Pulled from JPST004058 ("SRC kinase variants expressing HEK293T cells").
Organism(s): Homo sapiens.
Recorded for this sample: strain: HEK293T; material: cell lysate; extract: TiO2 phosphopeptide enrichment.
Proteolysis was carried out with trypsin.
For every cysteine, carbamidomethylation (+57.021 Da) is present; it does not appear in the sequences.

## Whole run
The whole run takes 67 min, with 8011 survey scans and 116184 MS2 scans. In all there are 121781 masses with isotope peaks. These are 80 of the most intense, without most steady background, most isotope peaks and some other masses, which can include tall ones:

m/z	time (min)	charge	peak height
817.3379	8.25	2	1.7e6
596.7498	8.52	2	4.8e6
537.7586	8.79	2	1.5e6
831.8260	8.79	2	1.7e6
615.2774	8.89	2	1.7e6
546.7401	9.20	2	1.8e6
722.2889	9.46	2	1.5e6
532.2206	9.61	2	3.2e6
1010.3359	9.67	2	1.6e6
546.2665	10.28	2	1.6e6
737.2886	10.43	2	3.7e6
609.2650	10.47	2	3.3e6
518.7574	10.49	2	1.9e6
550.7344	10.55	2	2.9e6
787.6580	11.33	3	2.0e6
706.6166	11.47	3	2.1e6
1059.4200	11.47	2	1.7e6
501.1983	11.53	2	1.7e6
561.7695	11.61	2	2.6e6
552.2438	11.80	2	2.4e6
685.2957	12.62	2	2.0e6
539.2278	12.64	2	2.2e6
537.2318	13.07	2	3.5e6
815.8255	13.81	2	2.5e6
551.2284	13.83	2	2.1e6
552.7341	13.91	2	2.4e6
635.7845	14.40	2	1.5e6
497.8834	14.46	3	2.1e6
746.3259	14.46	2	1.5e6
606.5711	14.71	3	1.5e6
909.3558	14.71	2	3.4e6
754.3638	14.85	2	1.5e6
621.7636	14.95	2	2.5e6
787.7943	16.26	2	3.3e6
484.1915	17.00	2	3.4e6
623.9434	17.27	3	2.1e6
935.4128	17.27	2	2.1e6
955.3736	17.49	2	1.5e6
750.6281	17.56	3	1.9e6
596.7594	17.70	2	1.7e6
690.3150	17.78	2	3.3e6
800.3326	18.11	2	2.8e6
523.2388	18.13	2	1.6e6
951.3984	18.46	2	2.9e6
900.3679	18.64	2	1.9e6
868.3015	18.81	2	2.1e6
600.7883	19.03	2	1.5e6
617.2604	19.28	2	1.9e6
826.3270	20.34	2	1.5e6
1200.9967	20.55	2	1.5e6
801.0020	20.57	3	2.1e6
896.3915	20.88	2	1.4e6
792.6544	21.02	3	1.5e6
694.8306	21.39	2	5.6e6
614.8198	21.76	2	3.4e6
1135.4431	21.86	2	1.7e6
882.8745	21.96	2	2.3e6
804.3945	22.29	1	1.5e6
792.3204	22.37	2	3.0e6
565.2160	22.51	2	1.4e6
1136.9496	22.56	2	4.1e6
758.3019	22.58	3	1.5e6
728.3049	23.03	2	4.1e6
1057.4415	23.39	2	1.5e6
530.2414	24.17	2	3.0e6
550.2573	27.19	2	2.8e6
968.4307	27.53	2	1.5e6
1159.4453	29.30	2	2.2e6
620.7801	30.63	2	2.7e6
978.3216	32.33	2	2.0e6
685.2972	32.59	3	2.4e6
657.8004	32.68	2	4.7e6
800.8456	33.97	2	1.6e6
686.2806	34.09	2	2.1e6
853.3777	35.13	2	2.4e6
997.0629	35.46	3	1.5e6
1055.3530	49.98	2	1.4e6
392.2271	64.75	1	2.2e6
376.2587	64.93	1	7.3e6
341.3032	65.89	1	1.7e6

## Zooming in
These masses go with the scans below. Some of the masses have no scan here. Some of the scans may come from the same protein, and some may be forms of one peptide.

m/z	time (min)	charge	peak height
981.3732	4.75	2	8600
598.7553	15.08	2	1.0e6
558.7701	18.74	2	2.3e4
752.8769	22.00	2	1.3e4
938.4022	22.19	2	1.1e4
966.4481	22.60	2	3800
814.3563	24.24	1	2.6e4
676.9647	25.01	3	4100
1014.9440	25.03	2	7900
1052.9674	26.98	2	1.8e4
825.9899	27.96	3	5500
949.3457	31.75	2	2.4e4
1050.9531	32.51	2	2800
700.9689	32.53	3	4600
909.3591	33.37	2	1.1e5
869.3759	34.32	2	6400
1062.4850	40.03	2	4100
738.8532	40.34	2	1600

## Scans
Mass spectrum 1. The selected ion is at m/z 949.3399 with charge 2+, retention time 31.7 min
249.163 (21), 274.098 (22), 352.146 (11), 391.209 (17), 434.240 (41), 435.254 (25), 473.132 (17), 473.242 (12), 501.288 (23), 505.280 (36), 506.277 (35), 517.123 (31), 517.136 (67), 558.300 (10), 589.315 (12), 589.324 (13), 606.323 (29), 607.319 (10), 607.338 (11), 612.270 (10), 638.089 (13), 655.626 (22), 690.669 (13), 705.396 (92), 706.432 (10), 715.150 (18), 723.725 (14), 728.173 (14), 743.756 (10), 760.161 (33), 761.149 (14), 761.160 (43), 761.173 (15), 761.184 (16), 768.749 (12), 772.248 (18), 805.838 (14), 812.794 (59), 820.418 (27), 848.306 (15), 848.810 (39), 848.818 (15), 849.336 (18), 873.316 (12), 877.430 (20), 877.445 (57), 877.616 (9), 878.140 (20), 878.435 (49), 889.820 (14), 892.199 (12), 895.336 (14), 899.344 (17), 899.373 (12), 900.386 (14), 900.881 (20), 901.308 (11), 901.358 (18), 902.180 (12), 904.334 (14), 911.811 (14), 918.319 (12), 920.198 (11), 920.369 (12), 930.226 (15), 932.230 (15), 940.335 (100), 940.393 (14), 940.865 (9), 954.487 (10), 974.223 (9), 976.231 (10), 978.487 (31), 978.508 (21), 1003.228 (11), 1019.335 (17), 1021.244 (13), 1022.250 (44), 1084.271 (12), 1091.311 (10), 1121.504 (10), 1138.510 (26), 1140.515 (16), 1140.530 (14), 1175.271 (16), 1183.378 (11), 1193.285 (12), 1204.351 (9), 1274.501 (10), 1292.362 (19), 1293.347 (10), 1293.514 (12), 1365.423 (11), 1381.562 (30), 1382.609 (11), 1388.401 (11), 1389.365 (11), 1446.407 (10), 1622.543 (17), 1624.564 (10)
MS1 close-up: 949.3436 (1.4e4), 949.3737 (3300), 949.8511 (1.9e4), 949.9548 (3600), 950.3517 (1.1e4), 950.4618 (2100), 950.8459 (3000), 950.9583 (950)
Leading candidate: SDAY[+79.9663]Y[+79.9663]CTGDVTAWTK (prob. 99%)
Source protein: Poly [ADP-ribose] polymerase 1 (PARP1, P09874)
Ion assignments: 434.240 [y3 +WTK], 505.280 [y4 +A], 606.323 [y5 +T], 705.396 [y6 +V], 820.418 [y7 +D], 877.445 [y8 +G], 978.487 [y9 +T], 1138.510 [y10 +C], 1381.562 [y11 +Y[+79.9663]], 1624.564 [y12 +Y[+79.9663]], 812.794 [y12++], 848.306 [y13++ +A], 274.098 [b3 +SDA], 517.136 [b4 +Y[+79.9663]], 760.161 [b5 +Y[+79.9663]], 920.198 [b6 +C], 1021.244 [b7 +T], 1193.285 [b9 +GD], 1292.362 [b10 +V], 1121.504 [y10-NH3], 902.180 [b6-H2O], 1003.228 [b7-H2O], 1175.271 [b9-H2O], 1446.407 [b12-H2O], 892.199 [a6], 940.335 [precursor-H2O++]

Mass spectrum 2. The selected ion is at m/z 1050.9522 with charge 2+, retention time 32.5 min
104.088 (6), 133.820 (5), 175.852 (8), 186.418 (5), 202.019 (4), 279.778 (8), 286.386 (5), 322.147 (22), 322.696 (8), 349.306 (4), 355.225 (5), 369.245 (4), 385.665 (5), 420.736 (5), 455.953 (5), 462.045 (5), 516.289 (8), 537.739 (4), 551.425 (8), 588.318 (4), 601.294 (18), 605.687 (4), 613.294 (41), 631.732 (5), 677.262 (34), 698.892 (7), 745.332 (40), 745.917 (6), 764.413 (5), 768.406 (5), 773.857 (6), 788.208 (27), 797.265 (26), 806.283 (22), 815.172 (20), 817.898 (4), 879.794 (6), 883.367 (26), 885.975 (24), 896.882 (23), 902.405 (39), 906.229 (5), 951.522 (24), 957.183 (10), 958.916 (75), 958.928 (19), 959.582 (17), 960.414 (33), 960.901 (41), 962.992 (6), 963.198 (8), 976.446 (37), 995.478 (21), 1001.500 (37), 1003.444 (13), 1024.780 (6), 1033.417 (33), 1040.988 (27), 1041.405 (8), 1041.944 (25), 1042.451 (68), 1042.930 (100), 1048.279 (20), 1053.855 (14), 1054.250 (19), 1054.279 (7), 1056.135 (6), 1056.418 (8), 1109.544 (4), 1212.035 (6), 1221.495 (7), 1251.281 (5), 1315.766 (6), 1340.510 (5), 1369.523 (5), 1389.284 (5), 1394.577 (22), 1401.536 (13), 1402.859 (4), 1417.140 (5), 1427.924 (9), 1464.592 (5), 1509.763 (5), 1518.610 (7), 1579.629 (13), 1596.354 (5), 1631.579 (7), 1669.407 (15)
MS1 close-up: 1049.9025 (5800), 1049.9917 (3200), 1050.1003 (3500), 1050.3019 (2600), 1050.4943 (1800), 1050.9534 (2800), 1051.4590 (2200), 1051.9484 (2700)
Leading candidate: SPHISNCSVASDY[+79.9663]LDLDK (prob. 55%) / other (prob. 45%)
Source protein: RAD51-associated protein 1 (RAD51AP1, Q96B01), if the peptide is right
Ion assignments: 1579.629 [y13], 958.916 [y16++ +HIS], 322.147 [b3 +SPH], 883.367 [b8], 1041.944 [precursor-H2O++], 1042.451 [precursor-NH3++]

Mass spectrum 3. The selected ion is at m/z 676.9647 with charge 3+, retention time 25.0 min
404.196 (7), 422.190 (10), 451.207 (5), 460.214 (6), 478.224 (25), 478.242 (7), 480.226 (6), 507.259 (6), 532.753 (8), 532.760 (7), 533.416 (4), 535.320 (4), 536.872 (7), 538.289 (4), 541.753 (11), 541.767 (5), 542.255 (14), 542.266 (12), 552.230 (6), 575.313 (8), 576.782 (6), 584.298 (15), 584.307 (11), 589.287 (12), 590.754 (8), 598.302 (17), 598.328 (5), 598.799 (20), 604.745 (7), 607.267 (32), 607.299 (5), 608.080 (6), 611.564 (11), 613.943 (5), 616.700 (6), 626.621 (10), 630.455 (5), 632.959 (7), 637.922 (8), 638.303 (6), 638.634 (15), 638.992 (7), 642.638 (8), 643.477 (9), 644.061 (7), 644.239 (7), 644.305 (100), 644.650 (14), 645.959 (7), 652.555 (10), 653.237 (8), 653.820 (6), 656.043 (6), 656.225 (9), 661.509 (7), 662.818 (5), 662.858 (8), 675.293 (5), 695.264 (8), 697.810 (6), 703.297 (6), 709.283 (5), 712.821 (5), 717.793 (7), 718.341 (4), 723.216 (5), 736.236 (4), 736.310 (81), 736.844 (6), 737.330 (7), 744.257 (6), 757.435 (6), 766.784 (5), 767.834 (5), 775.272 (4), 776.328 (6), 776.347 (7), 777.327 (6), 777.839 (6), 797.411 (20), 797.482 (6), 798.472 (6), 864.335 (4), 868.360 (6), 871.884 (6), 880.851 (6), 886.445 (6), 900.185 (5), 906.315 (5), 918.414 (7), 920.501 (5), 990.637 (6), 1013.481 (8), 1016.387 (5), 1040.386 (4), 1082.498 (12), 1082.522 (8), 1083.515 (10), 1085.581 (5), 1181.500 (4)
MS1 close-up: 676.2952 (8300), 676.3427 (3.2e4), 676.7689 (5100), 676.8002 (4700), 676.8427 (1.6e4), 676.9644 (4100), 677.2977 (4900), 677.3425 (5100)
Leading candidate: LRPISDDSES[+79.9663]IEESDTR (prob. 85%) / other (prob. 15%)
Source protein: Centromere protein U (CENPU, Q71F23)
Ion assignments: 478.224 [y4], 607.267 [y5 +E], 736.310 [y6 +E], 1016.387 [y8 +S[+79.9663]I], 775.272 [y13++], 797.411 [b7], 1013.481 [b9 +SE], 590.754 [b10++ +S[+79.9663]], 776.328 [b13++ +IEE], 460.214 [y4-H2O], 918.414 [y8-H3PO4], 1082.522 [b10-H3PO4], 541.753 [b10-H3PO4++], 598.302 [b11-H3PO4++], 662.818 [b12-H3PO4++], 703.297 [b12-NH3++], 868.360 [b15-H2O++], 644.305 [precursor-H3PO4+++], 542.255 [b10-H3PO4++ M+1], 598.799 [b11-H3PO4++ M+1]

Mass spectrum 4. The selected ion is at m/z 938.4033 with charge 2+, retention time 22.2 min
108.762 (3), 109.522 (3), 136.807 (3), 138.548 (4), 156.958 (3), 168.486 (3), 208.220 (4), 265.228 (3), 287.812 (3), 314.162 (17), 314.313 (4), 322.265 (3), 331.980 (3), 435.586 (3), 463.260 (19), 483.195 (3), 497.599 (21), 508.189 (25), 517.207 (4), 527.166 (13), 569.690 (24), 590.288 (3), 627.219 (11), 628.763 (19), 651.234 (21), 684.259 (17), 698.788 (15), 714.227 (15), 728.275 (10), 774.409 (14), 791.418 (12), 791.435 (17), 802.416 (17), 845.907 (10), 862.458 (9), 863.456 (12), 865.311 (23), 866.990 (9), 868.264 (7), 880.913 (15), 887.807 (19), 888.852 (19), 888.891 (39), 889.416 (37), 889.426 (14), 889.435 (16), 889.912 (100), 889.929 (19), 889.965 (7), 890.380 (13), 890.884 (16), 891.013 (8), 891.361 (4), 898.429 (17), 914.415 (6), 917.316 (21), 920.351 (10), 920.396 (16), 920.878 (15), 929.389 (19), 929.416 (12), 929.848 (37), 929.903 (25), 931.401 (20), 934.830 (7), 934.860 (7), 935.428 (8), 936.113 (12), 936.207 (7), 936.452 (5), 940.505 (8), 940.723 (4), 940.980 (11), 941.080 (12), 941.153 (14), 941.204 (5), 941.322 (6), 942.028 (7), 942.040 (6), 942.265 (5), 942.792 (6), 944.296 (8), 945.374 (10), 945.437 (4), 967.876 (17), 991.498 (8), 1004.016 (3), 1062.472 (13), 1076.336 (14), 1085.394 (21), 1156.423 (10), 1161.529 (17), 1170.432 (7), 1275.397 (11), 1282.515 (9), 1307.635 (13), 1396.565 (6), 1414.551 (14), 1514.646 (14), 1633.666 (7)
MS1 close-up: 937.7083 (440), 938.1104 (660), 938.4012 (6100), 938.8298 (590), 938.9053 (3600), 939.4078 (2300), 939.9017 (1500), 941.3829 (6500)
Leading candidate: RSS[+79.9663]DTSGNEASEIESVK (prob. 35%) / RS[+79.9663]SDTSGNEASEIESVK (prob. 25%) / RSSDT[+79.9663]SGNEASEIESVK (prob. 20%) / RSSDTS[+79.9663]GNEASEIESVK (prob. 5%)
Same sequence; the site is what is uncertain.
Source protein: Centromere protein U (CENPU, Q71F23)
Ion assignments under the best match: 791.418 [y7], 862.458 [y8 +A], 991.498 [y9 +E], 627.219 [b5], 1085.394 [b10], 651.234 [b12++ +SE], 1414.551 [b13 +I], 1396.565 [b13-H2O], 889.416 [precursor-H3PO4++], 929.389 [precursor-H2O++], 929.903 [precursor-NH3++]

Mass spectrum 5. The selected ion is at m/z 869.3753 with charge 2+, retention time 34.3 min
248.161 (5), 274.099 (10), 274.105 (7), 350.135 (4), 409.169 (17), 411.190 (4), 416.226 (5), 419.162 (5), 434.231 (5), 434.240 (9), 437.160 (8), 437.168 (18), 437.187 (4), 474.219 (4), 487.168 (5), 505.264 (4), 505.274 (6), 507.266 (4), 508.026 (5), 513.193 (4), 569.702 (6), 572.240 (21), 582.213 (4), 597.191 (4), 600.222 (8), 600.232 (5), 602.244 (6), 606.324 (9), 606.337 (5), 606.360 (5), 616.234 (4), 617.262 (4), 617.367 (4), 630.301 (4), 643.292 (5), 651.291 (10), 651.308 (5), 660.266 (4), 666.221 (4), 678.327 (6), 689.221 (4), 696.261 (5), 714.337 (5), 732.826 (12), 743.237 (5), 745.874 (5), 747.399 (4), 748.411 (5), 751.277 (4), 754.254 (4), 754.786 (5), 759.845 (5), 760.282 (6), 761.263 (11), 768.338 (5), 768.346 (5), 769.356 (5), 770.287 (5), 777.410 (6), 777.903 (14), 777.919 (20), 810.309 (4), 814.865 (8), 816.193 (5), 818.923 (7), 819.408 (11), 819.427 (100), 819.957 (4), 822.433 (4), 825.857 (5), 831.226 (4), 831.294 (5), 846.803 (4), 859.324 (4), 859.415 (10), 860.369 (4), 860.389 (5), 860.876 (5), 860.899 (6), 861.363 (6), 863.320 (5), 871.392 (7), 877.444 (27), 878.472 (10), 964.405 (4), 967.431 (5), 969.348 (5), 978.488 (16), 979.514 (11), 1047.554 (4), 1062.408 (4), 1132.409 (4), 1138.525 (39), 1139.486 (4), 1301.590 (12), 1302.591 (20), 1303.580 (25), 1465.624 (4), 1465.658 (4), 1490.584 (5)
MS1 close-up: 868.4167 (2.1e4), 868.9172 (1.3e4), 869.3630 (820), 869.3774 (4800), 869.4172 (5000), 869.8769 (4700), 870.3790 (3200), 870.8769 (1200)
Compared with scan 1, this peptide measures about 159.93 Da lighter. Shared peaks include scan 1's b3, y3, y4, y5, y8, y9 and y10. Shifted by that mass, divided by the ion's charge: that scan's b5 to 600.232, b10 to 1132.409, y12++ to 732.826, y13++ to 768.346.
Leading candidate: SDAYYCTGDVTAWTK (prob. 99%)
Source protein: Poly [ADP-ribose] polymerase 1 (PARP1, P09874)
Ion assignments: 248.161 [y2 +TK], 434.240 [y3 +W], 505.274 [y4 +A], 606.324 [y5 +T], 877.444 [y8 +GDV], 978.488 [y9 +T], 1138.525 [y10 +C], 1301.590 [y11 +Y], 651.291 [y11++], 732.826 [y12++ +Y], 768.346 [y13++ +A], 825.857 [y14++ +D], 274.105 [b3 +SDA], 437.168 [b4 +Y], 600.232 [b5 +Y], 1132.409 [b10], 1490.584 [b13 +TAW], 416.226 [y3-H2O], 859.415 [y8-H2O], 759.845 [y13-NH3++], 419.162 [b4-H2O], 582.213 [b5-H2O], 409.169 [a4], 860.369 [precursor-H2O++], 860.876 [precursor-NH3++], 350.135 [internal-DAY], 487.168 [internal-YYC]

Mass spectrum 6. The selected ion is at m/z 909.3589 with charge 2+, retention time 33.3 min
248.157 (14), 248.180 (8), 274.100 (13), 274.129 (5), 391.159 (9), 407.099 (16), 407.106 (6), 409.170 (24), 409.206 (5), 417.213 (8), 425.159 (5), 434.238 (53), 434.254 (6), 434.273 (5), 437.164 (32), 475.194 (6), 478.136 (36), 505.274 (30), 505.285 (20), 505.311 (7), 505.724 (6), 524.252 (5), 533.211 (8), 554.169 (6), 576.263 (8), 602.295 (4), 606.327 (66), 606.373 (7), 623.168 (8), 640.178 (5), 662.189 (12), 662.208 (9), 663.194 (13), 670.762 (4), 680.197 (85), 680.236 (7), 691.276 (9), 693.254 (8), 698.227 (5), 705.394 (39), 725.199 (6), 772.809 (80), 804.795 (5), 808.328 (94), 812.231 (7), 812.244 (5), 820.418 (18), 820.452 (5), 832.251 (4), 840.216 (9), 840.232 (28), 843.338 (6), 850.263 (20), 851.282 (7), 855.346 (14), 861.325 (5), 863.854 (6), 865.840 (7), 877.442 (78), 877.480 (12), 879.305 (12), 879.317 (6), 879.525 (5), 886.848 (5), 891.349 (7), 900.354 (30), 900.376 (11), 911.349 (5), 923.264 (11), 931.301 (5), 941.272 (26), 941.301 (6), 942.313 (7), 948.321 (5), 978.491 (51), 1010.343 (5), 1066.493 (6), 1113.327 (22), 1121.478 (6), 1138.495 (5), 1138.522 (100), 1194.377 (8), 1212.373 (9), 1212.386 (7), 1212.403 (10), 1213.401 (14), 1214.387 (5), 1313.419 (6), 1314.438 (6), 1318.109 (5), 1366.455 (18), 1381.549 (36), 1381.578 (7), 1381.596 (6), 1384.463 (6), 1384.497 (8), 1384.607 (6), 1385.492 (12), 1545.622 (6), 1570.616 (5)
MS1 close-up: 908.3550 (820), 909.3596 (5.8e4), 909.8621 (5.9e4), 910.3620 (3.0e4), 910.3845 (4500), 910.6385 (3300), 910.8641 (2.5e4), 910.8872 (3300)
Relative to scan 1, the neutral mass is about 79.96 Da lighter. The peaks in common include that scan's y4, y5, y6, y7, y8, y9, y10 and y11. Moved by the same mass: scan 1's b4 to 437.164, b5 to 680.197, b6 to 840.232, b7 to 941.272, b9 to 1113.327.
Leading candidate: SDAYY[+79.9663]CTGDVTAWTK (prob. 99%)
Source protein: Poly [ADP-ribose] polymerase 1 (PARP1, P09874)
Ion assignments: 248.157 [y2 +TK], 434.238 [y3 +W], 505.274 [y4 +A], 606.327 [y5 +T], 705.394 [y6 +V], 820.418 [y7 +D], 877.442 [y8 +G], 978.491 [y9 +T], 1138.522 [y10 +C], 1381.549 [y11 +Y[+79.9663]], 691.276 [y11++], 772.809 [y12++ +Y], 808.328 [y13++ +A], 865.840 [y14++ +D], 274.100 [b3 +SDA], 437.164 [b4 +Y], 680.197 [b5 +Y[+79.9663]], 840.232 [b6 +C], 941.272 [b7 +T], 1113.327 [b9 +GD], 1212.386 [b10 +V], 1313.419 [b11 +T], 1384.463 [b12 +A], 417.213 [y3-NH3], 1121.478 [y10-NH3], 662.189 [b5-H2O], 923.264 [b7-H2O], 1194.377 [b10-H2O], 1366.455 [b12-H2O], 409.170 [a4], 812.231 [a6], 900.354 [precursor-H2O++], 407.099 [internal-YY[+79.9663]], 478.136 [internal-AYY[+79.9663]]

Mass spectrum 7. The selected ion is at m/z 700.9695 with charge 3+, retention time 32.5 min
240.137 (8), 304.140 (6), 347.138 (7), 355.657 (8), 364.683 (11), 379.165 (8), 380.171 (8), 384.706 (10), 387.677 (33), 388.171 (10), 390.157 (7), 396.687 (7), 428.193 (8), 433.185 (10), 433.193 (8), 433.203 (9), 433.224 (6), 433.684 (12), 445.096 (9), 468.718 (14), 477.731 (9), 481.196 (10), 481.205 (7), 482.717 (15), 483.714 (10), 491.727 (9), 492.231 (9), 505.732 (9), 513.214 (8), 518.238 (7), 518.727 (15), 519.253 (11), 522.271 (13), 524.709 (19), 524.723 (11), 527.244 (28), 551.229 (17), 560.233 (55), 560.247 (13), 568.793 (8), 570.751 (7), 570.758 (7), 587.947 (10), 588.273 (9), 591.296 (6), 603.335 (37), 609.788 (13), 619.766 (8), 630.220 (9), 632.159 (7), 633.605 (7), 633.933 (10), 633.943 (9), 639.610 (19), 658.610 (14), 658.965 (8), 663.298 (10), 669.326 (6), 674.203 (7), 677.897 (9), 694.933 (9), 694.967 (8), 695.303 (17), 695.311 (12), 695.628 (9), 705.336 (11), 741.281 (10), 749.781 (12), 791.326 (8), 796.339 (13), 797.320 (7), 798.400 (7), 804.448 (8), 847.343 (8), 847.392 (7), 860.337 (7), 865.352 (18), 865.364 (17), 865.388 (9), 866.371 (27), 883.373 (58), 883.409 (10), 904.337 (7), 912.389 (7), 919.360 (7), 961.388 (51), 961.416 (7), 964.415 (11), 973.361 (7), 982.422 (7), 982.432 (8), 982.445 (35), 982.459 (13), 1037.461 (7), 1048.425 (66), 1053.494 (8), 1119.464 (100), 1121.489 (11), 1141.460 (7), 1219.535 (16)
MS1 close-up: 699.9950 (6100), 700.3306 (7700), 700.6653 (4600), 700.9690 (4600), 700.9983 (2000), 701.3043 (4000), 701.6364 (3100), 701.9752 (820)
Leading candidate: SPHISNCSVASDY[+79.9663]LDLDK (prob. 90%)
Source protein: RAD51-associated protein 1 (RAD51AP1, Q96B01)
Ion assignments: 603.335 [y5], 961.388 [y7 +DY[+79.9663]], 481.196 [y7++], 1048.425 [y8 +S], 524.709 [y8++], 1119.464 [y9 +A], 560.233 [y9++], 639.610 [y16+++], 522.271 [b5], 796.339 [b7 +NC], 883.373 [b8 +S], 982.445 [b9 +V], 491.727 [b9++], 1053.494 [b10 +A], 527.244 [b10++], 570.758 [b11++ +S], 749.781 [b13++ +DY[+79.9663]], 551.229 [y9-H2O++], 304.140 [b3-H2O], 390.157 [b7-NH3++], 865.364 [b8-H2O], 433.185 [b8-H2O++], 433.684 [b8-NH3++], 964.415 [b9-H2O], 482.717 [b9-H2O++], 518.238 [b10-H2O++], 518.727 [b10-NH3++], 619.766 [b12-NH3++], 741.281 [b13-NH3++], 797.320 [b14-H2O++], 694.967 [precursor-H2O+++], 695.303 [precursor-NH3+++], 347.138 [internal-CSV], 492.231 [b9++ M+1]

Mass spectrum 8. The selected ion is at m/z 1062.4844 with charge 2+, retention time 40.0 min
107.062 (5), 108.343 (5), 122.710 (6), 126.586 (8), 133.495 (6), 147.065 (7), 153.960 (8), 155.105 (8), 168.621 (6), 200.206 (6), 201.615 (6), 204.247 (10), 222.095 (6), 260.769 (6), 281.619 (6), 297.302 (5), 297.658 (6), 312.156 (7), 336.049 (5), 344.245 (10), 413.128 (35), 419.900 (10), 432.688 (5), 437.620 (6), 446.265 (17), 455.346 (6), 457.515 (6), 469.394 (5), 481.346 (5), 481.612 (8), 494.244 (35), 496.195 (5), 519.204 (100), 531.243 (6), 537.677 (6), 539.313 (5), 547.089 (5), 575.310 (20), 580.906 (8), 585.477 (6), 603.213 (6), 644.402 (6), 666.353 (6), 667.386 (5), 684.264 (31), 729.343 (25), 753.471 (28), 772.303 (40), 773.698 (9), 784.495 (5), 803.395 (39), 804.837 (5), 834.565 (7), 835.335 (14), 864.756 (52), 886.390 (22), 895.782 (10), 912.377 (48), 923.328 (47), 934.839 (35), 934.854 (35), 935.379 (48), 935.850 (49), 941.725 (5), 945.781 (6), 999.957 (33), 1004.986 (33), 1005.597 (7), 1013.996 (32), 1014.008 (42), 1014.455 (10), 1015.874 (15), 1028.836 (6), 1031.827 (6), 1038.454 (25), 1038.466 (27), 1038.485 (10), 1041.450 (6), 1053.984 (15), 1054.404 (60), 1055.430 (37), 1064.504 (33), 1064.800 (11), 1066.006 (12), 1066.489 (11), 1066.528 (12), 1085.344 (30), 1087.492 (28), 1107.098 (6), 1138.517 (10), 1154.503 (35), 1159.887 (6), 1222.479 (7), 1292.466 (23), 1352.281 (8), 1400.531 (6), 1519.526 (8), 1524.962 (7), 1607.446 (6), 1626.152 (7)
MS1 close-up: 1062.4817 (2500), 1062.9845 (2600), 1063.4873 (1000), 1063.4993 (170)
Leading candidate: KFY[+79.9663]PLEIDYGQDEEAVK (prob. 90%)
Source protein: Poly [ADP-ribose] polymerase 1 (PARP1, P09874)
Ion assignments: 446.265 [y4], 575.310 [y5 +E], 1038.466 [y9], 803.395 [y14++], 519.204 [b3 +KFY[+79.9663]], 729.343 [b5 +PL], 1053.984 [precursor-NH3++]

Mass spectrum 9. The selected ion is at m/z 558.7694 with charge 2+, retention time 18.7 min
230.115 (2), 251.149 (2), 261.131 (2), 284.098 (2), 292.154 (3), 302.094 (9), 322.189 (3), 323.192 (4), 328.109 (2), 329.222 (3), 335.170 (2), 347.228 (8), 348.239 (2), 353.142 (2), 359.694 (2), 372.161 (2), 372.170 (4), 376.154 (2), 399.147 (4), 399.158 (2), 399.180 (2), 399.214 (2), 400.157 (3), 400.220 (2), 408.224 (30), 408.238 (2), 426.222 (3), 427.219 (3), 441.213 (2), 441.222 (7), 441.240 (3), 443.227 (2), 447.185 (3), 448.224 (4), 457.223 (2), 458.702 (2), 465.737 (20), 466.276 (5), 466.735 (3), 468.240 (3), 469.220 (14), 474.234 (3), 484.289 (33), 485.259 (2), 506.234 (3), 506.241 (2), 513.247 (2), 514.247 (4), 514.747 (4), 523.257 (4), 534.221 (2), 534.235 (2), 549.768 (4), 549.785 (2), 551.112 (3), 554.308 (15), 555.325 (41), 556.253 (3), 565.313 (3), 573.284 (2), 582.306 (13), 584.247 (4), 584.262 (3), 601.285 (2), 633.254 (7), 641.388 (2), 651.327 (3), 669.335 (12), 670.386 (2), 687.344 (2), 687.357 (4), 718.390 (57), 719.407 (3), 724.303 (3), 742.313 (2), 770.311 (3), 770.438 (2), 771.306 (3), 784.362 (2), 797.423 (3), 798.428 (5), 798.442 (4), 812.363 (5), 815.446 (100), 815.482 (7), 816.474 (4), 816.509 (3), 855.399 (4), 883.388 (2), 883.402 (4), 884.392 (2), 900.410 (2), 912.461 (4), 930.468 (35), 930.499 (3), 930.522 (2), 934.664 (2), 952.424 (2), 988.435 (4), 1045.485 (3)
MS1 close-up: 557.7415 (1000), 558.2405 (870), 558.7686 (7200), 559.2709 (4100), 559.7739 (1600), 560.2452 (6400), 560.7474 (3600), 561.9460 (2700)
Leading candidate: ADDPYAHLSK (prob. 99%)
Source protein: ATP-binding cassette sub-family F member 1 (ABCF1, Q8NE71)
Ion assignments: 347.228 [y3 +LSK], 484.289 [y4 +H], 555.325 [y5 +A], 718.390 [y6 +Y], 359.694 [y6++], 815.446 [y7 +P], 408.224 [y7++], 930.468 [y8 +D], 465.737 [y8++], 1045.485 [y9 +D], 523.257 [y9++], 302.094 [b3 +ADD], 399.147 [b4 +P], 633.254 [b6 +YA], 770.311 [b7 +H], 883.388 [b8 +L], 329.222 [y3-H2O], 466.276 [y4-H2O], 797.423 [y7-H2O], 798.428 [y7-NH3], 399.214 [y7-H2O++], 912.461 [y8-H2O], 457.223 [y8-NH3++], 514.247 [y9-H2O++], 514.747 [y9-NH3++], 952.424 [b9-H2O], 742.313 [a7], 855.399 [a8], 549.768 [precursor-H2O++], 251.149 [internal-HL], 322.189 [internal-AHL], 447.185 [internal-DPYA], 469.220 [internal-PYAH], 582.306 [internal-PYAHL], 669.335 [internal-PYAHLS]

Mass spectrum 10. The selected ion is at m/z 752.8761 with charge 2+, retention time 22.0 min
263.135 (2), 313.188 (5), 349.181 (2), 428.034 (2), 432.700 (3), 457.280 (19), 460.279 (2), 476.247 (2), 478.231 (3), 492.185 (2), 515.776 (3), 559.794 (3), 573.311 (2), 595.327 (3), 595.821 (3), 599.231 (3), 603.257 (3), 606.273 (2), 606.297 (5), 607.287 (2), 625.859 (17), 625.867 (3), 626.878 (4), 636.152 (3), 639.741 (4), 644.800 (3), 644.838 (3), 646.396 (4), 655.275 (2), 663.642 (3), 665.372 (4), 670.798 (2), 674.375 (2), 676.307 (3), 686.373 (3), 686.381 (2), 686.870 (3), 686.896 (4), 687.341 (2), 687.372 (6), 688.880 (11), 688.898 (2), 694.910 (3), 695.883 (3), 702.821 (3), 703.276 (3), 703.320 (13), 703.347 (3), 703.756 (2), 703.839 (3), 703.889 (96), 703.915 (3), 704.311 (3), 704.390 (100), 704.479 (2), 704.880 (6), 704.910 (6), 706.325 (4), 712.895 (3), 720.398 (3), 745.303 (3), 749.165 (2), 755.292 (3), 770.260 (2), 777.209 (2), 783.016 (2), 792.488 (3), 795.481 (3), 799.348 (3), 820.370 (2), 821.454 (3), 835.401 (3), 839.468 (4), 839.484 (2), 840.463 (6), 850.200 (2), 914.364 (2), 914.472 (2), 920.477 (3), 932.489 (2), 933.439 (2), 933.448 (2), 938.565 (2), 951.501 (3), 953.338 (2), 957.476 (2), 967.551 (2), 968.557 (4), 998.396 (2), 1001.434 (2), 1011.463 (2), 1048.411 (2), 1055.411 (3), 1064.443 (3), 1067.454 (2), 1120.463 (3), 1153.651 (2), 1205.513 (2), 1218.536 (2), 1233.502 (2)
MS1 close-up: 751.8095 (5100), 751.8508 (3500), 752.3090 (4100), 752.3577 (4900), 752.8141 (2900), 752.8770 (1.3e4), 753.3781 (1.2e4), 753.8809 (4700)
Leading candidate: S[+79.9663]SPSVKPAVDPAAAK (prob. 80%) / SS[+79.9663]PSVKPAVDPAAAK (prob. 15%)
Same sequence; the site is what is uncertain.
Source protein: Anamorsin (CIAPIN1, Q6FI81)
Ion assignments under the best match: 457.280 [y5], 839.468 [y9], 967.551 [y10 +K], 1153.651 [y12 +SV], 625.859 [y13++ +P], 933.448 [b9], 821.454 [y9-H2O], 665.372 [b7-H3PO4], 559.794 [b12-H3PO4++], 703.889 [precursor-H3PO4++], 704.390 [precursor-H3PO4++ M+1]

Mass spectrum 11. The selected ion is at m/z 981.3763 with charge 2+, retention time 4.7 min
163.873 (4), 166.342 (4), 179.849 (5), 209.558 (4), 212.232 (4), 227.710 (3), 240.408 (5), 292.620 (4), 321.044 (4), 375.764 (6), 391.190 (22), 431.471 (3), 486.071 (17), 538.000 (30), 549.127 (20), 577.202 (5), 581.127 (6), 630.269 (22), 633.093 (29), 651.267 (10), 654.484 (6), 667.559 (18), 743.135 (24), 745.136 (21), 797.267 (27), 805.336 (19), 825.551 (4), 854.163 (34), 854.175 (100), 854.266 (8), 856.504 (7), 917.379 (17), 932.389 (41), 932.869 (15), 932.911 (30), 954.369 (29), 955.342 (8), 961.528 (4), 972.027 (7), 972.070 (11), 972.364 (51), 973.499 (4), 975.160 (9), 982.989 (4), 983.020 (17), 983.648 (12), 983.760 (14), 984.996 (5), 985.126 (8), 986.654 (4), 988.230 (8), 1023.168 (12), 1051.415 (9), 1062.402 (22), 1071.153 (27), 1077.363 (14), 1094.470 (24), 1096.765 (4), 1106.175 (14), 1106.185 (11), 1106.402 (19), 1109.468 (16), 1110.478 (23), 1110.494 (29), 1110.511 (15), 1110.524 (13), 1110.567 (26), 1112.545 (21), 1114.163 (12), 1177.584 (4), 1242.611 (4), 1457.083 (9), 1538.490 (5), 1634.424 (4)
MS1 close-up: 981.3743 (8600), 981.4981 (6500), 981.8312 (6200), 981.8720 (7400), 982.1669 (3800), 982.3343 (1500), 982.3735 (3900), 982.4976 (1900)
Leading candidate: EEENKS[+79.9663]SSEGGDAGNDTR (prob. 40%) / EEENKSS[+79.9663]SEGGDAGNDTR (prob. 10%) / EEENKSSS[+79.9663]EGGDAGNDTR (prob. 5%) / other (prob. 45%)
Same sequence; the site is what is uncertain.
Source protein: Hepatoma-derived growth factor-related protein 3 (HDGFL3, Q9Y3E1), if the peptide is right
Ion assignments under the best match: 391.190 [y3 +DTR], 805.336 [y8], 630.269 [b5], 797.267 [b6 +S[+79.9663]], 932.389 [precursor-H3PO4++], 972.364 [precursor-H2O++]

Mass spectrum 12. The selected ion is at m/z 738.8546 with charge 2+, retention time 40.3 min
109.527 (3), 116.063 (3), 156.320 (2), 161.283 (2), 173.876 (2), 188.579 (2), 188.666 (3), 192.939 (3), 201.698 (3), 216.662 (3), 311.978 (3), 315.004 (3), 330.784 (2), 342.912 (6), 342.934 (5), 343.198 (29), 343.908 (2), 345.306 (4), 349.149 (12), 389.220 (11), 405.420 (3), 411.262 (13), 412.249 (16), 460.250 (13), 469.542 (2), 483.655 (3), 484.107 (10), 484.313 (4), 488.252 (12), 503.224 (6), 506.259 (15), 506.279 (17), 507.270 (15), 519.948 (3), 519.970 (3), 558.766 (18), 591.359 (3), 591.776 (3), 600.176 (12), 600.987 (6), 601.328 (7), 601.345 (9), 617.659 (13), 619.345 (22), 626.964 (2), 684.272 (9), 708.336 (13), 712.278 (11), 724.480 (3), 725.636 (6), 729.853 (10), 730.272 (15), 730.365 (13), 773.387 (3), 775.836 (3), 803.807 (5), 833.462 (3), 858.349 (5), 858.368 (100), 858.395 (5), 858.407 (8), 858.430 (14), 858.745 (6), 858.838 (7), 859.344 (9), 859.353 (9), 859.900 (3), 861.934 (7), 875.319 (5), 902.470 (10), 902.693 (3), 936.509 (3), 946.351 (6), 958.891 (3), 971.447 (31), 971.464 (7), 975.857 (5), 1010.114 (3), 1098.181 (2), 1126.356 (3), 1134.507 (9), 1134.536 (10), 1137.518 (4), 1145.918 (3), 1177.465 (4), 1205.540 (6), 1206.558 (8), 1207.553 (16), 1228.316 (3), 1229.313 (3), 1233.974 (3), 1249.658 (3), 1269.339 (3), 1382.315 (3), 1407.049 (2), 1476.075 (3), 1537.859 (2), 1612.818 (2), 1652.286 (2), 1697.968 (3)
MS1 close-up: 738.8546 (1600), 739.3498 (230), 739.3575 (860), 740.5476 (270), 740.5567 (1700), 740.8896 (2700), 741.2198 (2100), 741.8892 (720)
Leading candidate: GTLAYLPEEY[+79.9663]IK (prob. 90%)
Source protein: Interleukin-1 receptor-associated kinase 1 (IRAK1, P51617)
Ion assignments: 503.224 [y3 +Y[+79.9663]IK], 858.368 [y6 +PEE], 971.447 [y7 +L], 1134.507 [y8 +Y], 1205.540 [y9 +A], 343.198 [b4], 506.259 [b5 +Y], 619.345 [b6 +L], 488.252 [b5-H2O], 601.328 [b6-H2O], 729.853 [precursor-H2O++]

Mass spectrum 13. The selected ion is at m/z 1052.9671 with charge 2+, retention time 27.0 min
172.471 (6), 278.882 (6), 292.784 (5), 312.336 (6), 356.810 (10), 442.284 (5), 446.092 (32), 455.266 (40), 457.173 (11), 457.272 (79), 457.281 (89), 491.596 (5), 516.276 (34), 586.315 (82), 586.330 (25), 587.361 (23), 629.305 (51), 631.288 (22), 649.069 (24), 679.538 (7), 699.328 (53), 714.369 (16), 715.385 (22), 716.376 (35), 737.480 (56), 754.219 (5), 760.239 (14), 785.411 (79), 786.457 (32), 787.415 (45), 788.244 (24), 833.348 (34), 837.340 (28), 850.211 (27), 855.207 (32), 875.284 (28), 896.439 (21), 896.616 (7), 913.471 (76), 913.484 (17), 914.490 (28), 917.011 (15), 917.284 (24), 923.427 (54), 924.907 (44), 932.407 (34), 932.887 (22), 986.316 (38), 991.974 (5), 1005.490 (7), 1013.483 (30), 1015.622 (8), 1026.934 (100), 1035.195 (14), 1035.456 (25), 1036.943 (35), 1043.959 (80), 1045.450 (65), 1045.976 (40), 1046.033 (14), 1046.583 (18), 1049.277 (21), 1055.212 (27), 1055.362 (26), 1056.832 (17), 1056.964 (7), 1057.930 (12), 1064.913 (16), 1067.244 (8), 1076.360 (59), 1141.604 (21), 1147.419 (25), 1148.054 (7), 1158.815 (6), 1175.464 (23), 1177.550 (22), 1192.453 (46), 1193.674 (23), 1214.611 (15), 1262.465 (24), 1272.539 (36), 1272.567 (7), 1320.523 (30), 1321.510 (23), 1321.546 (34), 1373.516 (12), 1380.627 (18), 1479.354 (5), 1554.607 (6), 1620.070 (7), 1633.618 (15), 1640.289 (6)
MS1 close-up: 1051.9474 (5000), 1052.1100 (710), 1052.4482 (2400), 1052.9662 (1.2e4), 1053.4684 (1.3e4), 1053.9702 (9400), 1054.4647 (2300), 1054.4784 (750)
Leading candidate: QLY[+79.9663]QDYSDVQAQEPNVK (prob. 65%) / QLYQDY[+79.9663]SDVQAQEPNVK (prob. 25%)
Same sequence; the site is what is uncertain.
Source protein: Centromere protein U (CENPU, Q71F23)
Ion assignments under the best match: 457.281 [y4], 586.315 [y5 +E], 714.369 [y6 +Q], 785.411 [y7 +A], 913.471 [y8 +Q], 1214.611 [y11 +SDV], 932.407 [y15++], 1192.453 [b9], 1320.523 [b10 +Q], 896.439 [y8-NH3], 1076.360 [b8-NH3], 1373.516 [b11-H2O], 1043.959 [precursor-H2O++]

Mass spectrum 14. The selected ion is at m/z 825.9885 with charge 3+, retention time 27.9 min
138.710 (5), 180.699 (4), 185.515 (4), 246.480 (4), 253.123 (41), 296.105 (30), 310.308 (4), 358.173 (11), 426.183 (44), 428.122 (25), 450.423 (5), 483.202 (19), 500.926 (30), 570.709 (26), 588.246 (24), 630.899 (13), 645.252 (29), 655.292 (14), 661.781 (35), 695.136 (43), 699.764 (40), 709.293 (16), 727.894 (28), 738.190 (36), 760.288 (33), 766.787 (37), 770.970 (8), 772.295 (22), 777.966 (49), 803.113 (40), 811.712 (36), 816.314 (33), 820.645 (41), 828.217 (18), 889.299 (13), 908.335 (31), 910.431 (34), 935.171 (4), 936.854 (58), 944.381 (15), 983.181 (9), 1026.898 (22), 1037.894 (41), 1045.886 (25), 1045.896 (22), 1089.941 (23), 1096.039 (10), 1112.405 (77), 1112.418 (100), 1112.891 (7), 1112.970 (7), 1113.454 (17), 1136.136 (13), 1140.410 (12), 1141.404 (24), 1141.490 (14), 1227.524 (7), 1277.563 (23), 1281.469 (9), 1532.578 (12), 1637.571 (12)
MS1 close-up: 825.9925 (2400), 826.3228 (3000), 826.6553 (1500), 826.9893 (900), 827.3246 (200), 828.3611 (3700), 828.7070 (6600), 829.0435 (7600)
Leading candidate: no confident match

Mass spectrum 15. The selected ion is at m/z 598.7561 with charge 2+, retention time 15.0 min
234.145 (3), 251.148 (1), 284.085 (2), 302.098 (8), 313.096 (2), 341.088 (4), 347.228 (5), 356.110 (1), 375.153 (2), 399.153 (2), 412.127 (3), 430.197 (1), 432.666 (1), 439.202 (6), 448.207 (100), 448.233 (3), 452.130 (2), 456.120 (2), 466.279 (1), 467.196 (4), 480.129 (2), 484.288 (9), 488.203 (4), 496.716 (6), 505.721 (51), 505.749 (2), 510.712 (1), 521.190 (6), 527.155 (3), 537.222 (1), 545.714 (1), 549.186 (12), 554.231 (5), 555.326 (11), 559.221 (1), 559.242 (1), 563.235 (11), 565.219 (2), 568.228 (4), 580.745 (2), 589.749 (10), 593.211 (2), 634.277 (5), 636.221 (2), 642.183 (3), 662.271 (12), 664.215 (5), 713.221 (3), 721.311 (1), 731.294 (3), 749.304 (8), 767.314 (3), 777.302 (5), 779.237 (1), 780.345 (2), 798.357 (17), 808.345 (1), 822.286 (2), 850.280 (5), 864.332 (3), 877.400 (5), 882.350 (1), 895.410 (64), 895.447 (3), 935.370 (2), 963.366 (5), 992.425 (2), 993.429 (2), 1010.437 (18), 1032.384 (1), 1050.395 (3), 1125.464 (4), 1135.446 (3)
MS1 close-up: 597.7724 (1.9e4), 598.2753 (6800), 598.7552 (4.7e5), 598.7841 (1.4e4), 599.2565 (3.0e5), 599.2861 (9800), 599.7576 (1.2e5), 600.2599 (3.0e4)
Against scan 9, this peptide measures about 79.97 Da heavier. Recurring here: that scan's b3, b4, y3, y4 and y5. Shifted by that mass: that scan's b6 to 713.221, b7 to 850.280, b8 to 963.366, y6 to 798.357, y7 to 895.410.
Leading candidate: ADDPY[+79.9663]AHLSK (prob. 99%)
Source protein: ATP-binding cassette sub-family F member 1 (ABCF1, Q8NE71)
Ion assignments: 234.145 [y2 +SK], 347.228 [y3 +L], 484.288 [y4 +H], 555.326 [y5 +A], 798.357 [y6 +Y[+79.9663]], 895.410 [y7 +P], 448.207 [y7++], 1010.437 [y8 +D], 505.721 [y8++], 1125.464 [y9 +D], 563.235 [y9++], 302.098 [b3 +ADD], 399.153 [b4 +P], 642.183 [b5 +Y[+79.9663]], 713.221 [b6 +A], 850.280 [b7 +H], 963.366 [b8 +L], 1050.395 [b9 +S], 466.279 [y4-H2O], 780.345 [y6-H2O], 877.400 [y7-H2O], 439.202 [y7-H2O++], 992.425 [y8-H2O], 496.716 [y8-H2O++], 554.231 [y9-H2O++], 284.085 [b3-H2O], 1032.384 [b9-H2O], 822.286 [a7], 935.370 [a8], 589.749 [precursor-H2O++], 313.096 [internal-PY[+79.9663]-CO], 341.088 [internal-PY[+79.9663]], 412.127 [internal-PY[+79.9663]A], 456.120 [internal-DPY[+79.9663]], 527.155 [internal-DPY[+79.9663]A], 549.186 [internal-PY[+79.9663]AH], 565.219 [internal-Y[+79.9663]AHL], 662.271 [internal-PY[+79.9663]AHL], 749.304 [internal-PY[+79.9663]AHLS], 993.429 [y8-H2O M+1]

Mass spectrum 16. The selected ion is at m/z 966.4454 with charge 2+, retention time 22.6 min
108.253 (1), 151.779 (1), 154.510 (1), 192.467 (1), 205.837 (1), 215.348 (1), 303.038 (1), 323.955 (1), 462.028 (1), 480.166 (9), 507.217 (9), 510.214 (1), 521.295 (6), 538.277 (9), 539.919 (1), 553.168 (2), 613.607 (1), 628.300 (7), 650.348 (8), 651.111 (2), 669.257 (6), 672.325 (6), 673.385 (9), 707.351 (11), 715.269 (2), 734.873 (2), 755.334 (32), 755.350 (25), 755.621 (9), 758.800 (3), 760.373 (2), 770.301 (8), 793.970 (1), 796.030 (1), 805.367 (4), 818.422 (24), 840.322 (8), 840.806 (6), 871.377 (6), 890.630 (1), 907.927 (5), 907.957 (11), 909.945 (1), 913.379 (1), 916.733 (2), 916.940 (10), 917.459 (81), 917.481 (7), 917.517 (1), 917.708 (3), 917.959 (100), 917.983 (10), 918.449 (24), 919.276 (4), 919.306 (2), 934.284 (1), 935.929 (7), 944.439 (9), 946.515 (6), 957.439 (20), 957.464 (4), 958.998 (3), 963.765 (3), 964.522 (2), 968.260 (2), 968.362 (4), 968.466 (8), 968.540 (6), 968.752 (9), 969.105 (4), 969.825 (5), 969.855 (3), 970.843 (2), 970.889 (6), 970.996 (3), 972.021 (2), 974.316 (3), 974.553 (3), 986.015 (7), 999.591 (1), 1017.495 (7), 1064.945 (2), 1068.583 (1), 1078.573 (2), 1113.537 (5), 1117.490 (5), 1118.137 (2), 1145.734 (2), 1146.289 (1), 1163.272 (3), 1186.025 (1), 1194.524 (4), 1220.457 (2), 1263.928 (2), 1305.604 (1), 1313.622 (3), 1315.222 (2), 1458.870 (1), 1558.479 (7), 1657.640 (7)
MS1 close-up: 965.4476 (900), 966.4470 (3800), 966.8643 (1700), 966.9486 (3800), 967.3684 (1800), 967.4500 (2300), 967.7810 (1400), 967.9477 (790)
Leading candidate: T[+79.9663]TASSELSEKPAESVTSK (prob. 70%) / TTAS[+79.9663]SELSEKPAESVTSK (prob. 5%) / TT[+79.9663]ASSELSEKPAESVTSK (prob. 5%) / TTASS[+79.9663]ELSEKPAESVTSK (prob. 5%)
Same sequence; the site is what is uncertain.
Source protein: Centromere protein U (CENPU, Q71F23)
Ion assignments under the best match: 521.295 [y5], 650.348 [y6 +E], 818.422 [y8 +PA], 946.515 [y9 +K], 538.277 [y10++ +E], 770.301 [b7], 672.325 [b7-H3PO4], 968.362 [b9-H2O], 1113.537 [b11-H3PO4], 1313.622 [b13-H3PO4], 917.459 [precursor-H3PO4++], 957.439 [precursor-H2O++]

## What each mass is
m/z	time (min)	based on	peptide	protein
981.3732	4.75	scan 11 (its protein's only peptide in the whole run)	EEENKS[+79.9663]SSEGGDAGNDTR (only a guess)	HDGFL3, if the peptide is right (rests on one peptide)
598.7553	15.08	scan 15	ADDPY[+79.9663]AHLSK	ABCF1
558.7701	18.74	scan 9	ADDPYAHLSK	ABCF1
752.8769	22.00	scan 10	S[+79.9663]SPSVKPAVDPAAAK (site uncertain)	CIAPIN1
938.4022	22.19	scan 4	RSS[+79.9663]DTSGNEASEIESVK (site uncertain)	CENPU
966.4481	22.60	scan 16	T[+79.9663]TASSELSEKPAESVTSK (site uncertain)	CENPU
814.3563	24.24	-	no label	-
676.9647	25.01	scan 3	LRPISDDSES[+79.9663]IEESDTR	CENPU
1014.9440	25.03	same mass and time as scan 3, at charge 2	LRPISDDSES[+79.9663]IEESDTR	CENPU
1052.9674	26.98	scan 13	QLY[+79.9663]QDYSDVQAQEPNVK (site uncertain)	CENPU
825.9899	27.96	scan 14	no label	-
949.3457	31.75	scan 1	SDAY[+79.9663]Y[+79.9663]CTGDVTAWTK	PARP1
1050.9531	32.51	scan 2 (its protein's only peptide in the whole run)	SPHISNCSVASDY[+79.9663]LDLDK (uncertain)	RAD51AP1, if the peptide is right (rests on one peptide)
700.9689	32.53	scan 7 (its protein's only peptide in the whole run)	SPHISNCSVASDY[+79.9663]LDLDK	RAD51AP1 (rests on one peptide)
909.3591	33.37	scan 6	SDAYY[+79.9663]CTGDVTAWTK	PARP1
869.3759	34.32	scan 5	SDAYYCTGDVTAWTK	PARP1
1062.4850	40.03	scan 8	KFY[+79.9663]PLEIDYGQDEEAVK	PARP1
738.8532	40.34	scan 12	GTLAYLPEEY[+79.9663]IK	IRAK1

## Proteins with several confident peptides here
- Scans 1, 5, 6 and 8: 2 peptides of Poly [ADP-ribose] polymerase 1 (PARP1, P09874). These scans cover residues 306-320 and 637-653 of its 1014 residues.
- Scans 3, 4, 13 and 16: 4 peptides of Centromere protein U (CENPU, Q71F23). These scans cover residues 106-122, 132-148, 167-184 and 363-379 of its 418 residues.